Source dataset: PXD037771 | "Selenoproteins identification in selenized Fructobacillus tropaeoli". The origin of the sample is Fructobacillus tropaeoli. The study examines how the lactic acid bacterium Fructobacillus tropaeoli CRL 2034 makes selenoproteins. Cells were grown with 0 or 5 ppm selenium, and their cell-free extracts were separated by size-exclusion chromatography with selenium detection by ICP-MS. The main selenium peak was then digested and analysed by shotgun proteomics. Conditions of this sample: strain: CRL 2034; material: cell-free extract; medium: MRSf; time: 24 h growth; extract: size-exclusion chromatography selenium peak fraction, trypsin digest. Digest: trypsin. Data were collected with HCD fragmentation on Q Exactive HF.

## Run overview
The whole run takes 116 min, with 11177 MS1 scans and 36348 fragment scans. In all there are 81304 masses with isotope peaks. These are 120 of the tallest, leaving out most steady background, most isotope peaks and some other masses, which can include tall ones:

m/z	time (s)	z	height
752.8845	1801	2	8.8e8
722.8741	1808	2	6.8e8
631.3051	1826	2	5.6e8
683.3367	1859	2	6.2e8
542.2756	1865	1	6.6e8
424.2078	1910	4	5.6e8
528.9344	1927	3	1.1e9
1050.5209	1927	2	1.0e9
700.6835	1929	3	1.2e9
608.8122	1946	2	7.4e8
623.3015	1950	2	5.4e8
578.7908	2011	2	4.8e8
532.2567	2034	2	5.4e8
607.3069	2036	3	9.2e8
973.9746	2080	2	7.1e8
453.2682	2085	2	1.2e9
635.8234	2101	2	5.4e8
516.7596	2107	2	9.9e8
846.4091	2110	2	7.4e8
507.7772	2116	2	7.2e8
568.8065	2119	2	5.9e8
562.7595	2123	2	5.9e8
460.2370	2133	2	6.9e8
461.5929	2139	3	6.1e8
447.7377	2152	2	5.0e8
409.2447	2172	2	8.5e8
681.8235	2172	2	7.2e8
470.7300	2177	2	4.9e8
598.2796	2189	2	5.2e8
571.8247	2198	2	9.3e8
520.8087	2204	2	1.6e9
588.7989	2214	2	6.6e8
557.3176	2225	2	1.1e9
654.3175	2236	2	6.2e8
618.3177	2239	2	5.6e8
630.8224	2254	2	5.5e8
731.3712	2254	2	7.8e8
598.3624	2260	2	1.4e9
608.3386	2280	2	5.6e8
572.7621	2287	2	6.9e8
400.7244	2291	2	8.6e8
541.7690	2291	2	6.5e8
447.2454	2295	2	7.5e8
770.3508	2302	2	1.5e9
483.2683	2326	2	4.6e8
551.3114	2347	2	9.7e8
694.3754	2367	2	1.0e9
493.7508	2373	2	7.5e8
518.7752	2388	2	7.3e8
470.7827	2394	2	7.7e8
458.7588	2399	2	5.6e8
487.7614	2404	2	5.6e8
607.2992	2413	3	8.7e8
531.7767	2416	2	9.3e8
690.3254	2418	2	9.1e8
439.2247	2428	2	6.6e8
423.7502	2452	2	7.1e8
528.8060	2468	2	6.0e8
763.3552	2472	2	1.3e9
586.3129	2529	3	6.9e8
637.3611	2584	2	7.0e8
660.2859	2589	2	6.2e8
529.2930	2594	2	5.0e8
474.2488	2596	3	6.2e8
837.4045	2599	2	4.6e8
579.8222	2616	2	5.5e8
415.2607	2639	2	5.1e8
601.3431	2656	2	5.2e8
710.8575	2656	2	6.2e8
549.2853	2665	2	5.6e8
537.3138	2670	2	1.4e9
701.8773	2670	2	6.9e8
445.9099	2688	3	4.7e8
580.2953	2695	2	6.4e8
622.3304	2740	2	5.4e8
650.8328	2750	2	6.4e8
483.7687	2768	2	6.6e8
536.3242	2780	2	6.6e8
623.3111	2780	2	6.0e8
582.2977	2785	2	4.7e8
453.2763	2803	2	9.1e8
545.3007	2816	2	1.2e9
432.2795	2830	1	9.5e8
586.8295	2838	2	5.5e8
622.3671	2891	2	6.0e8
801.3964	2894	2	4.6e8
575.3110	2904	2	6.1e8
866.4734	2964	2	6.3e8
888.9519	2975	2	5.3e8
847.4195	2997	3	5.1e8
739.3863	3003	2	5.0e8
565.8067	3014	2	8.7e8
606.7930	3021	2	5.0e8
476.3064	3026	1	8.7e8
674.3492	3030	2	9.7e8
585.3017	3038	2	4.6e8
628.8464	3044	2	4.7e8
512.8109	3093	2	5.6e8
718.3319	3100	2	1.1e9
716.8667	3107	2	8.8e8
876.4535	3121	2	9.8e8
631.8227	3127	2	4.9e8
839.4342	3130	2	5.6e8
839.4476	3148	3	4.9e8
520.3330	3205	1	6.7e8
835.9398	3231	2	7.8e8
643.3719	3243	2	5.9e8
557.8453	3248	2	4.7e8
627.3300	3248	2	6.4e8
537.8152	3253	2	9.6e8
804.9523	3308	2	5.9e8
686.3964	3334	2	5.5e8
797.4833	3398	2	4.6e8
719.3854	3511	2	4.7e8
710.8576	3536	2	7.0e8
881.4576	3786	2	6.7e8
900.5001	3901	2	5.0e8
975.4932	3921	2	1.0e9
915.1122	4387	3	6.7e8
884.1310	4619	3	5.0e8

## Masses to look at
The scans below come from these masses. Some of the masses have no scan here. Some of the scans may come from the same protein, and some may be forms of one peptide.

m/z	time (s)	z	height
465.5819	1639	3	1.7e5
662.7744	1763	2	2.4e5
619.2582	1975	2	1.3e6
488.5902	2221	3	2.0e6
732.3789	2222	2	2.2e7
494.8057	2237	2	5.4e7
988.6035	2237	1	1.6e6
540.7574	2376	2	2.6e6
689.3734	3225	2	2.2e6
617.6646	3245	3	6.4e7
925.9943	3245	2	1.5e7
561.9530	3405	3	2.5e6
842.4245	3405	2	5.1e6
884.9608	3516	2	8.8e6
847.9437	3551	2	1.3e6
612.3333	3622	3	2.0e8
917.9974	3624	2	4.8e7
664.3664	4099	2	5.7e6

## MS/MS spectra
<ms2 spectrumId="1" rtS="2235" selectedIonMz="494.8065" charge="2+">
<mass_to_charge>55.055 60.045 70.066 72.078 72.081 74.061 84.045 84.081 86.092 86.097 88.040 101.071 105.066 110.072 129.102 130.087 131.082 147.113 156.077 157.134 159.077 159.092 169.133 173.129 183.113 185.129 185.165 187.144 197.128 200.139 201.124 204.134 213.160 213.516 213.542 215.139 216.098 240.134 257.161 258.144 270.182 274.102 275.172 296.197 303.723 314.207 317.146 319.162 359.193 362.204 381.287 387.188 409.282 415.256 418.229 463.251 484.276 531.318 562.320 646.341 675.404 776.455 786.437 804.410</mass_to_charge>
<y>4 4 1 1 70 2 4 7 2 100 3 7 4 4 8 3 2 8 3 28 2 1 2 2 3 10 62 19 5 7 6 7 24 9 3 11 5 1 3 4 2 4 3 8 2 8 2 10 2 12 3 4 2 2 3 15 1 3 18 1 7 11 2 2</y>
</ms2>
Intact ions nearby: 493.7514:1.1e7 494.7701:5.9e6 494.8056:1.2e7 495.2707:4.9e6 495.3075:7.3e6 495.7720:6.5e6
Leading candidate: VLTIVTSQK
Confidence: 0.99
Protein: Sugar specific permease (FTRO_0013520, A0A3F3GXD2)
Annotation: 60.045 is immonium S | 72.081 is immonium V | 74.061 is immonium T | 84.045 is immonium Q-NH3 | 84.081 is immonium K-NH3 | 86.097 is immonium L/I | 101.071 is immonium Q | 129.102 is y1-H2O | 130.087 is y1-NH3 | 147.113 is y1 | 173.129 is VT-CO internal | 183.113 is VT-H2O internal | 185.165 is a2 | 187.144 is LT-CO internal | 197.128 is LT-H2O internal | 201.124 is VT internal | 213.160 is b2 | 215.139 is LT internal | 216.098 is SQ internal | 257.161 is y2-H2O | 258.144 is y2-NH3 | 275.172 is y2 | 296.197 is b3-H2O | 314.207 is b3 | 317.146 is TSQ internal | 362.204 is y3 | 409.282 is b4-H2O | 415.256 is TIVT internal | 463.251 is y4 | 562.320 is y5 | 675.404 is y6 | 776.455 is y7

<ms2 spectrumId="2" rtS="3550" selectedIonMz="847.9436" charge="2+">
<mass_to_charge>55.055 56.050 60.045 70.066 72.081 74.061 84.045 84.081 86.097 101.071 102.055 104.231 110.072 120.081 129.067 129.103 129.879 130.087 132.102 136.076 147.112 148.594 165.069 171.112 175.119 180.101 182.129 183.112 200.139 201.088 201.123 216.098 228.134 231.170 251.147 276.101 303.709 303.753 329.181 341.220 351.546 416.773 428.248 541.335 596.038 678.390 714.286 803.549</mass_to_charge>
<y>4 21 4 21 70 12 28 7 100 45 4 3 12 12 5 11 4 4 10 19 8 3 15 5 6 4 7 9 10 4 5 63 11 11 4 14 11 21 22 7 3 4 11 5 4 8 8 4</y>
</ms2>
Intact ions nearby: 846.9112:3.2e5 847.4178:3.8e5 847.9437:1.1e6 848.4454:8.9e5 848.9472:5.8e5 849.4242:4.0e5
Leading candidate: TNIVLHPADDLM[+15.9949]QVL
Confidence: 0.99
Protein: Sugar specific permease (FTRO_0013520, A0A3F3GXD2)
Annotation: 70.066 is immonium P | 72.081 is immonium V | 74.061 is a1 | 84.045 is immonium Q-NH3 | 86.097 is immonium L/I | 101.071 is immonium Q | 110.072 is immonium H | 132.102 is y1 | 200.139 is NI-CO internal | 216.098 is b2 | 228.134 is NI internal | 231.170 is y2 | 251.147 is LH internal | 276.101 is M[+15.9949]Q internal | 329.181 is b3 | 341.220 is y3-H2O | 428.248 is b4 | 541.335 is b5 | 678.390 is b6

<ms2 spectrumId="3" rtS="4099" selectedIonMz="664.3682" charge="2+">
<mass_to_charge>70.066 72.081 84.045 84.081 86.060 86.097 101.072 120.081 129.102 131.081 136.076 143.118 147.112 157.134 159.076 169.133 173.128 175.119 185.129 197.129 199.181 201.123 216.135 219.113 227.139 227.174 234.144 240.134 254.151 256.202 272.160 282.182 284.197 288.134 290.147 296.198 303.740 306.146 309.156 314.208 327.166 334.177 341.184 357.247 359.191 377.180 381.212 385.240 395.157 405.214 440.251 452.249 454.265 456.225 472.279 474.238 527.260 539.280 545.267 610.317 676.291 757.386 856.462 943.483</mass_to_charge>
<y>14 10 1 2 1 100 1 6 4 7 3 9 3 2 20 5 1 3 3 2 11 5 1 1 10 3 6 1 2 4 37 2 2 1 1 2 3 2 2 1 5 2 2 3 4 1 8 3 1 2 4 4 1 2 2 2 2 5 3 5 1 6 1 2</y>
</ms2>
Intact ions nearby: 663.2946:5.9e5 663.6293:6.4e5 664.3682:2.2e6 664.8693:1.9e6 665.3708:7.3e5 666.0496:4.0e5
Leading candidate: SALISVFASAFSK
Confidence: 0.99
Protein: Sugar specific permease (FTRO_0013520, A0A3F3GXD2)
Annotation: 72.081 is immonium V | 84.081 is immonium K-NH3 | 86.097 is immonium L/I | 120.081 is immonium F | 129.102 is y1-H2O | 131.081 is a2 | 147.112 is y1 | 157.134 is AL-CO internal | 159.076 is b2 | 173.128 is IS-CO internal | 185.129 is AL internal | 199.181 is LI-CO internal | 201.123 is IS internal | 216.135 is y2-H2O | 219.113 is FA internal | 227.174 is LI internal | 234.144 is y2 | 254.151 is b3-H2O | 272.160 is b3 | 288.134 is FAS-H2O internal | 296.198 is LIS-H2O internal | 306.146 is FAS internal | 314.208 is LIS internal | 334.177 is SVF internal | 357.247 is a4 | 377.180 is FASA internal | 381.212 is y3 | 385.240 is b4 | 405.214 is SVFA internal | 452.249 is y4 | 454.265 is b5-H2O | 472.279 is b5 | 539.280 is y5 | 610.317 is y6 | 757.386 is y7 | 943.483 is y9

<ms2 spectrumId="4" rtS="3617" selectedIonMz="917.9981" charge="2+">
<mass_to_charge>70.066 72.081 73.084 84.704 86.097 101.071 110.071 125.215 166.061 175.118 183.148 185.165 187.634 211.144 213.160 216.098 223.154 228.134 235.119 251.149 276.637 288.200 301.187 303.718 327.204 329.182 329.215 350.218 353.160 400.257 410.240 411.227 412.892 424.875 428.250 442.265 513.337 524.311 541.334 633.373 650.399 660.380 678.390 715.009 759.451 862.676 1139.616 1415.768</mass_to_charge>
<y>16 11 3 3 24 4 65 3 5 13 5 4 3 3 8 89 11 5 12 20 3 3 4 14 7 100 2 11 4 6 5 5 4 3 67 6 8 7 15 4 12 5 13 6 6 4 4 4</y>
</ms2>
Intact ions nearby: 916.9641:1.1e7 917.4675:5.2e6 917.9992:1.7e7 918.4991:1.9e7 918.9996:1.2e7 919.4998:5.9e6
Relative to scan 2, the neutral mass is about 140.11 Da heavier. The peaks in common include scan 2's b2, b3, b4, b5 and b6.
Leading candidate: TNIVLHPADDLMQVLR
Confidence: 0.99
Protein: Sugar specific permease (FTRO_0013520, A0A3F3GXD2)
Annotation: 70.066 is immonium P | 72.081 is immonium V | 86.097 is immonium L/I | 101.071 is immonium Q | 110.071 is immonium H | 175.118 is y1 | 185.165 is IV-CO internal | 213.160 is IV internal | 216.098 is b2 | 223.154 is LH-CO internal | 228.134 is NI internal | 235.119 is HP internal | 251.149 is LH internal | 288.200 is y2 | 301.187 is a3 | 327.204 is NIV internal | 329.182 is b3 | 350.218 is VLH internal | 400.257 is a4 | 410.240 is b4-H2O | 411.227 is b4-NH3 | 428.250 is b4 | 513.337 is a5 | 524.311 is b5-NH3 | 541.334 is b5 | 650.399 is a6 | 660.380 is b6-H2O | 678.390 is b6 | 759.451 is y6

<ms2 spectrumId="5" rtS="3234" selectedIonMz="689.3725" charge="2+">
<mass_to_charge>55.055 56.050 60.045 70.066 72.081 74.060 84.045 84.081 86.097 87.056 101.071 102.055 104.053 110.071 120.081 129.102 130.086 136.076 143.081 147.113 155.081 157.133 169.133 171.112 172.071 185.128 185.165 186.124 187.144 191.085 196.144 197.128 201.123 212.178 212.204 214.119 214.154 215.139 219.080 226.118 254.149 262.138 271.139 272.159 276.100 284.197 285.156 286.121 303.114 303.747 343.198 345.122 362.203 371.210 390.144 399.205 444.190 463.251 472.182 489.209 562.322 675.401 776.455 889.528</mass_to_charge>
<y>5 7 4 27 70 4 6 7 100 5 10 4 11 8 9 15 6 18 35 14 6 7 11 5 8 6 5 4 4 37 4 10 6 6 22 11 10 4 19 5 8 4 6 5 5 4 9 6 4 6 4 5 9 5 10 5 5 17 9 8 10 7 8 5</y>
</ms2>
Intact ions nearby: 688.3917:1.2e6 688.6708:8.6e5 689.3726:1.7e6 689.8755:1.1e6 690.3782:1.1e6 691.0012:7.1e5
Against scan 1, the neutral mass is about 389.13 Da heavier. The peaks in common include that scan's y1, y3, y4, y5, y6 and y7.
Leading candidate: SMGNVLTIVTSQK
Confidence: 0.99
Protein: Sugar specific permease (FTRO_0013520, A0A3F3GXD2)
Annotation: 60.045 is a1 | 72.081 is immonium V | 74.060 is immonium T | 84.045 is immonium Q-NH3 | 84.081 is immonium K-NH3 | 86.097 is immonium L/I | 87.056 is immonium N | 101.071 is immonium Q | 104.053 is immonium M | 129.102 is y1-H2O | 130.086 is y1-NH3 | 147.113 is y1 | 172.071 is GN internal | 186.124 is NV-CO internal | 187.144 is LT-CO internal | 191.085 is a2 | 197.128 is LT-H2O internal | 201.123 is VT internal | 214.119 is NV internal | 215.139 is LT internal | 219.080 is b2 | 271.139 is GNV internal | 276.100 is b3 | 303.114 is MGN internal | 362.203 is y3 | 390.144 is b4 | 463.251 is y4 | 472.182 is b5-NH3 | 489.209 is b5 | 562.322 is y5 | 675.401 is y6 | 776.455 is y7 | 889.528 is y8

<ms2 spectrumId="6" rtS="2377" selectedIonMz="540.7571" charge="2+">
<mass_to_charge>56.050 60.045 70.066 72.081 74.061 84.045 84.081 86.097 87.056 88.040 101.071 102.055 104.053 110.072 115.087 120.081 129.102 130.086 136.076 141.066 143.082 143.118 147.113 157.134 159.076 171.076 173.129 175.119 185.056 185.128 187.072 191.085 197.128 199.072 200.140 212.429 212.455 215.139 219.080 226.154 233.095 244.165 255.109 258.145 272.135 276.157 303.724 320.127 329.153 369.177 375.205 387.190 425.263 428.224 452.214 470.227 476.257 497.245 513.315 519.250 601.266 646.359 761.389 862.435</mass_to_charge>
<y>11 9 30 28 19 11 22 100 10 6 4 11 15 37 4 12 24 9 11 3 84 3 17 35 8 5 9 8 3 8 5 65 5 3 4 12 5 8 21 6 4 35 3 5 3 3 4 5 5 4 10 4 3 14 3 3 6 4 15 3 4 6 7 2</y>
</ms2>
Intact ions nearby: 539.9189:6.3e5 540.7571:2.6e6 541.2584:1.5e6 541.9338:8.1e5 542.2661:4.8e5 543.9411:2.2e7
Leading candidate: unknown

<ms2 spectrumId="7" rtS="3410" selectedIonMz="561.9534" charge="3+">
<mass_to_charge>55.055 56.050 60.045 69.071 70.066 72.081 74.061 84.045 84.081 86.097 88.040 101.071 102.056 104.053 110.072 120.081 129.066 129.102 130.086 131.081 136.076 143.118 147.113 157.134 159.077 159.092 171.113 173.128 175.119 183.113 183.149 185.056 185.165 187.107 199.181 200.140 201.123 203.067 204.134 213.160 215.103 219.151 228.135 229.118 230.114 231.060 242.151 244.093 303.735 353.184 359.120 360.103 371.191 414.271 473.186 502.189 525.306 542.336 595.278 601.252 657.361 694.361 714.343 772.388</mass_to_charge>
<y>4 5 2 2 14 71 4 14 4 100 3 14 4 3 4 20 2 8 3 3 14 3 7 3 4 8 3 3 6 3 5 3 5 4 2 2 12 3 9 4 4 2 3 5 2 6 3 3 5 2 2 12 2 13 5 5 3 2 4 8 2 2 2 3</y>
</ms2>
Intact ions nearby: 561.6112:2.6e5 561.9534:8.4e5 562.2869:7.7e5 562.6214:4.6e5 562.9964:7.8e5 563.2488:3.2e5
Leading candidate: DDEIQVLVDDQPIGK
Confidence: 0.99
Protein: DUF2969 domain-containing protein (FTRO_0040180, A0A3F3HFP5)
Annotation: 70.066 is immonium P | 72.081 is immonium V | 74.061 is y1++ | 84.045 is immonium E-H2O | 84.081 is immonium K-NH3 | 86.097 is immonium L/I | 88.040 is a1 | 101.071 is immonium Q | 102.056 is immonium E | 129.102 is y1-H2O | 130.086 is y1-NH3 | 143.118 is IG-CO internal | 147.113 is y1 | 171.113 is IG internal | 185.165 is VL-CO internal | 187.107 is y2-NH3 | 200.140 is QV-CO internal | 203.067 is a2 | 204.134 is y2 | 213.160 is VL internal | 215.103 is VD internal | 228.135 is QV internal | 231.060 is b2 | 242.151 is IQ internal | 244.093 is DQ internal | 353.184 is EIQ-H2O internal | 359.120 is DDQ internal | 360.103 is b3 | 371.191 is EIQ internal | 414.271 is y4 | 473.186 is b4 | 525.306 is y5-NH3 | 542.336 is y5 | 601.252 is b5 | 657.361 is y6 | 772.388 is y7

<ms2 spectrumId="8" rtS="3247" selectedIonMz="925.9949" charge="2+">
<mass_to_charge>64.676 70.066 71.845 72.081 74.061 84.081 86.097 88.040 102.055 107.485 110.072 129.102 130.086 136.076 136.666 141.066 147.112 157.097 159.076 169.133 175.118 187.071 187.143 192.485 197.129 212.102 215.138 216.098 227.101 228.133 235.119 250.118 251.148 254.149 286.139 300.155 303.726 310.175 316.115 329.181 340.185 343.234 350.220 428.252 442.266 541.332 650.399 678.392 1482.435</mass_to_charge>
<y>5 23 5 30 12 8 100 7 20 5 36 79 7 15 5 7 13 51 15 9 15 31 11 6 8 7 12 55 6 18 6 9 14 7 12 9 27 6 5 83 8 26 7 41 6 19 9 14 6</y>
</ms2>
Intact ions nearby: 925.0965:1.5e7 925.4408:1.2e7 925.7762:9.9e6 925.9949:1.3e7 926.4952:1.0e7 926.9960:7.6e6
Against scan 4, the neutral mass is about 15.99 Da heavier. Recurring here: that scan's b2, b3, b4, b5, b6 and y1.
Leading candidate: TNIVLHPADDLM[+15.9949]QVLR
Confidence: 0.90
Protein: Sugar specific permease (FTRO_0013520, A0A3F3GXD2)
Annotation: 70.066 is immonium P | 72.081 is immonium V | 74.061 is a1 | 86.097 is immonium L/I | 88.040 is immonium D | 110.072 is immonium H | 159.076 is AD-CO internal | 175.118 is y1 | 187.071 is AD internal | 216.098 is b2 | 228.133 is NI internal | 235.119 is HP internal | 251.148 is LH internal | 329.181 is b3 | 350.220 is VLH internal | 428.252 is b4 | 541.332 is b5 | 650.399 is a6 | 678.392 is b6

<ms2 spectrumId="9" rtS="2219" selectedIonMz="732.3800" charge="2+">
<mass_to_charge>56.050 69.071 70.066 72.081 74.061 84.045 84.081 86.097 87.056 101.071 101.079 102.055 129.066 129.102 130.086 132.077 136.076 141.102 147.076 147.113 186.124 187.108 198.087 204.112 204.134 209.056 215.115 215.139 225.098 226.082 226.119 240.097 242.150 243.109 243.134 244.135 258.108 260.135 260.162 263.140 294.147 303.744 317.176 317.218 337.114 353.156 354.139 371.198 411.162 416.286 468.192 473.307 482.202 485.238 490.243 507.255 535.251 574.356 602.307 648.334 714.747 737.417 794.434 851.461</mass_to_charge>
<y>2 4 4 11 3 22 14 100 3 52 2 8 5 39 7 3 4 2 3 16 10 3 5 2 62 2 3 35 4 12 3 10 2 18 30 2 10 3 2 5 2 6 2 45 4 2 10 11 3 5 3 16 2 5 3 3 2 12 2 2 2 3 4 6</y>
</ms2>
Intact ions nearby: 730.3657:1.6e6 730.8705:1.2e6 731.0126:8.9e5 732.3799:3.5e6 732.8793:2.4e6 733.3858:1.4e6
Leading candidate: IEQNQGGYTGVLGK
Confidence: 0.99
Protein: DUF2969 domain-containing protein (FTRO_0040180, A0A3F3HFP5)
Annotation: 72.081 is immonium V | 74.061 is immonium T | 84.045 is immonium E-H2O | 84.081 is immonium K-NH3 | 86.097 is immonium L/I | 87.056 is immonium N | 101.071 is immonium Q | 102.055 is immonium E | 129.102 is y1-H2O | 130.086 is y1-NH3 | 136.076 is immonium Y | 147.113 is y1 | 186.124 is y2-H2O | 187.108 is y2-NH3 | 204.134 is y2 | 215.115 is QN-CO internal | 215.139 is a2 | 240.097 is EQ-H2O internal | 243.109 is QN internal | 243.134 is b2 | 258.108 is EQ internal | 317.218 is y3 | 371.198 is b3 | 416.286 is y4 | 473.307 is y5 | 485.238 is b4 | 574.356 is y6 | 602.307 is y12-H2O++ | 737.417 is y7 | 794.434 is y8 | 851.461 is y9

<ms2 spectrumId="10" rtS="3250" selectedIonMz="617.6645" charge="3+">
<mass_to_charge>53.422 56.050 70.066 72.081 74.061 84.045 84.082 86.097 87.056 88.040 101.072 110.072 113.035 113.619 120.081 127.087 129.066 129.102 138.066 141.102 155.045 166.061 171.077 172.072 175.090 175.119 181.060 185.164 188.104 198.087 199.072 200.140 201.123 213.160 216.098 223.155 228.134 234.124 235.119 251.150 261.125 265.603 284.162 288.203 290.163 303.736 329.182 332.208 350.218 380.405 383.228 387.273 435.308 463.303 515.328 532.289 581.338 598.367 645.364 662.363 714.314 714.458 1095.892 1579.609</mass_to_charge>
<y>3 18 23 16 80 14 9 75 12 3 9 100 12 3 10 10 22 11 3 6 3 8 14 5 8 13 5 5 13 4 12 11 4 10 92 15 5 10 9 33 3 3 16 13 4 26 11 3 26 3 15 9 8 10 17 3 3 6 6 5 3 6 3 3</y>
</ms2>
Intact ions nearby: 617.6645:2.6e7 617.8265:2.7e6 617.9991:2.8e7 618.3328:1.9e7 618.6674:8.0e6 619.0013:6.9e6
Same neutral mass as scan 8, at another charge and at about the same time. Shared peaks include scan 8's b2, b3 and y1.
Leading candidate: TNIVLHPADDLM[+15.9949]QVLR
Confidence: 0.90
Protein: Sugar specific permease (FTRO_0013520, A0A3F3GXD2)
Annotation: 70.066 is immonium P | 72.081 is immonium V | 74.061 is a1 | 84.045 is immonium Q-NH3 | 86.097 is immonium L/I | 87.056 is immonium N | 88.040 is immonium D | 101.072 is immonium Q | 110.072 is immonium H | 175.119 is y1 | 185.164 is IV-CO internal | 188.104 is a2 | 198.087 is b2-H2O | 199.072 is b2-NH3 | 200.140 is NI-CO internal | 213.160 is IV internal | 216.098 is b2 | 223.155 is LH-CO internal | 228.134 is NI internal | 235.119 is HP internal | 251.150 is LH internal | 261.125 is LM[+15.9949] internal | 288.203 is y2 | 329.182 is b3 | 350.218 is VLH internal | 387.273 is y3 | 463.303 is IVLH internal | 515.328 is y4 | 598.367 is y5-CH4SO | 662.363 is y5

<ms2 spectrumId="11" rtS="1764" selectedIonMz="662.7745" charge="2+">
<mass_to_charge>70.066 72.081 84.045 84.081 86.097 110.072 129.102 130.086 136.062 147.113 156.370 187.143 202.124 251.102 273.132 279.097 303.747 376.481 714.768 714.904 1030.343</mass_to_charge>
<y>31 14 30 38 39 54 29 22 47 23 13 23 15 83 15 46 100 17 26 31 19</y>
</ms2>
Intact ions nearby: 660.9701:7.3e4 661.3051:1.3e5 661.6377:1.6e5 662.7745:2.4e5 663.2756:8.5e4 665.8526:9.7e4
Leading candidate: unidentified

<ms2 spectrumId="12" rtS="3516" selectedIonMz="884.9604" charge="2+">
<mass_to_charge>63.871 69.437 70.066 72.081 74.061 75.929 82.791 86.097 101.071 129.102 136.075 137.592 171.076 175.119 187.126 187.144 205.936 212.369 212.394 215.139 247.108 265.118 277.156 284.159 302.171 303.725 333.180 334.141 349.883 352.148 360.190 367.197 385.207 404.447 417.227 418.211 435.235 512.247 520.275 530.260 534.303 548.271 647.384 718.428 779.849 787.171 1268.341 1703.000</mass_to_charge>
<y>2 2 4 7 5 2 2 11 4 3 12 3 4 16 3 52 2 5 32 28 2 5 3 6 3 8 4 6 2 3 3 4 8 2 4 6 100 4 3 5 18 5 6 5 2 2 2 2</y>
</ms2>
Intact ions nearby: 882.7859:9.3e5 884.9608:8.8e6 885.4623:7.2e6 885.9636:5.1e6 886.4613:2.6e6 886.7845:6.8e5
Leading candidate: not identified

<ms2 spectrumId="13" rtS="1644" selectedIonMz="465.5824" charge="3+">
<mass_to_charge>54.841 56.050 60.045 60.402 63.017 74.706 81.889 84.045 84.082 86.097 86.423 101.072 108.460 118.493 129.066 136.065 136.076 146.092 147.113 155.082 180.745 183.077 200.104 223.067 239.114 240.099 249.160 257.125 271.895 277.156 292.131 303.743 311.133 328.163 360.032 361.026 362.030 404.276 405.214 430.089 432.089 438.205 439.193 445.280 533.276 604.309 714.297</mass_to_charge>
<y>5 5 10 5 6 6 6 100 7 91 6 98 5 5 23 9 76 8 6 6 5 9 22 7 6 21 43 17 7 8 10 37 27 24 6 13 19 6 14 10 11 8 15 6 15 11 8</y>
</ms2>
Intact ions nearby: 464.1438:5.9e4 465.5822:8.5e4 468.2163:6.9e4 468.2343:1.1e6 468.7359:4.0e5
Leading candidate: no reliable match

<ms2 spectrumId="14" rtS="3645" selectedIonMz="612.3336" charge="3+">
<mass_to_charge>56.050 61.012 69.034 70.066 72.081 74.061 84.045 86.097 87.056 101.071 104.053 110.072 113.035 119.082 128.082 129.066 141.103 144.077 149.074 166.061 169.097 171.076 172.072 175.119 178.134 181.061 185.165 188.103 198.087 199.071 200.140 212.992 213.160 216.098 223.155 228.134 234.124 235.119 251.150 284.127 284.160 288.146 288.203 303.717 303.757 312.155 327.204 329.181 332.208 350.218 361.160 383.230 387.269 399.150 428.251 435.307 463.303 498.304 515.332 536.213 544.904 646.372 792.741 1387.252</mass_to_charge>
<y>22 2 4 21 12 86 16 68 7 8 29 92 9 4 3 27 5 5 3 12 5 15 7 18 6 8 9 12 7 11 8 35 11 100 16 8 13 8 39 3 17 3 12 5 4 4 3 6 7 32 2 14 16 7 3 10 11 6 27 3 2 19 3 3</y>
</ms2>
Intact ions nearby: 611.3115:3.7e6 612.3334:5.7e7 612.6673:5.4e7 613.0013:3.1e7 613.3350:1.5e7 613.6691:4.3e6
The same neutral mass as scan 4, at another charge and at about the same time. Recurring here: scan 4's b2, b3, b4, y1 and y2.
Leading candidate: TNIVLHPADDLMQVLR
Confidence: 0.99
Protein: Sugar specific permease (FTRO_0013520, A0A3F3GXD2)
Annotation: 70.066 is immonium P | 72.081 is immonium V | 74.061 is a1 | 84.045 is immonium Q-NH3 | 86.097 is immonium L/I | 87.056 is immonium N | 101.071 is immonium Q | 104.053 is immonium M | 110.072 is immonium H | 141.103 is PA-CO internal | 169.097 is PA internal | 175.119 is y1 | 185.165 is IV-CO internal | 188.103 is a2 | 198.087 is b2-H2O | 199.071 is b2-NH3 | 200.140 is NI-CO internal | 213.160 is IV internal | 216.098 is b2 | 223.155 is LH-CO internal | 228.134 is NI internal | 235.119 is HP internal | 251.150 is LH internal | 284.127 is PAD internal | 288.203 is y2 | 312.155 is b3-NH3 | 327.204 is NIV internal | 329.181 is b3 | 350.218 is VLH internal | 387.269 is y3 | 399.150 is PADD internal | 428.251 is b4 | 463.303 is IVLH internal | 498.304 is y4-NH3 | 515.332 is y4 | 646.372 is y5

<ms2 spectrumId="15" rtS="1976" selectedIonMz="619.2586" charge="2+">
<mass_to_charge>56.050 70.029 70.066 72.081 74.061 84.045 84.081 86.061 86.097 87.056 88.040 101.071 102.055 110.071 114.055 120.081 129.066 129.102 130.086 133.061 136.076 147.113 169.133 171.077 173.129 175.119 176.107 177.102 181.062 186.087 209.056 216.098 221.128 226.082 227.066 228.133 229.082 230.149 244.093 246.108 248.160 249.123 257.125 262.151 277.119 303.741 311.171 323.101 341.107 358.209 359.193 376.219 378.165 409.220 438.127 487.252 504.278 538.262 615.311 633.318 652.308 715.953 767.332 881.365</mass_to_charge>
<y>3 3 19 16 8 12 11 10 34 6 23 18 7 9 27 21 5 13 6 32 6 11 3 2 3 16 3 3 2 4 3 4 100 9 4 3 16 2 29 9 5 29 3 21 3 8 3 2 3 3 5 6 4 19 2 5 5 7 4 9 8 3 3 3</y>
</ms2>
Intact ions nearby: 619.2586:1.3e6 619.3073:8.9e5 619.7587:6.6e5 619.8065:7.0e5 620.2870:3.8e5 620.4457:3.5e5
Leading candidate: not identified

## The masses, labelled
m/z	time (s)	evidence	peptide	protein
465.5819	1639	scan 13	no label	-
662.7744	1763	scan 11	no label	-
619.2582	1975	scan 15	no label	-
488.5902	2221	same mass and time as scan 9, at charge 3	IEQNQGGYTGVLGK	DUF2969 domain-containing protein (A0A3F3HFP5)
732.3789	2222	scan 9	IEQNQGGYTGVLGK	DUF2969 domain-containing protein (A0A3F3HFP5)
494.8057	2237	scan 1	VLTIVTSQK	Sugar specific permease (A0A3F3GXD2)
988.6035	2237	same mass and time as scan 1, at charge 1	VLTIVTSQK	Sugar specific permease (A0A3F3GXD2)
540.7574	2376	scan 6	no label	-
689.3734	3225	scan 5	SMGNVLTIVTSQK	Sugar specific permease (A0A3F3GXD2)
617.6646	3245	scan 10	TNIVLHPADDLM[+15.9949]QVLR	Sugar specific permease (A0A3F3GXD2)
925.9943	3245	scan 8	TNIVLHPADDLM[+15.9949]QVLR	Sugar specific permease (A0A3F3GXD2)
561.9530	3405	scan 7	DDEIQVLVDDQPIGK	DUF2969 domain-containing protein (A0A3F3HFP5)
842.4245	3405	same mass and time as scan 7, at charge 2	DDEIQVLVDDQPIGK	DUF2969 domain-containing protein (A0A3F3HFP5)
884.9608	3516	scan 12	no label	-
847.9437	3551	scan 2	TNIVLHPADDLM[+15.9949]QVL	Sugar specific permease (A0A3F3GXD2)
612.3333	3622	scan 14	TNIVLHPADDLMQVLR	Sugar specific permease (A0A3F3GXD2)
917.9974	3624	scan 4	TNIVLHPADDLMQVLR	Sugar specific permease (A0A3F3GXD2)
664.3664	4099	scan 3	SALISVFASAFSK	Sugar specific permease (A0A3F3GXD2)

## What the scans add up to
- Scans 1, 2, 3, 4, 5, 8, 10 and 14: 5 peptides of Sugar specific permease (FTRO_0013520, A0A3F3GXD2). These scans cover residues 25-37, 104-116 and 151-166 of its 236 residues.
- Scans 7 and 9: 2 peptides of DUF2969 domain-containing protein (FTRO_0040180, A0A3F3HFP5). These scans cover residues 16-44 of its 69 residues.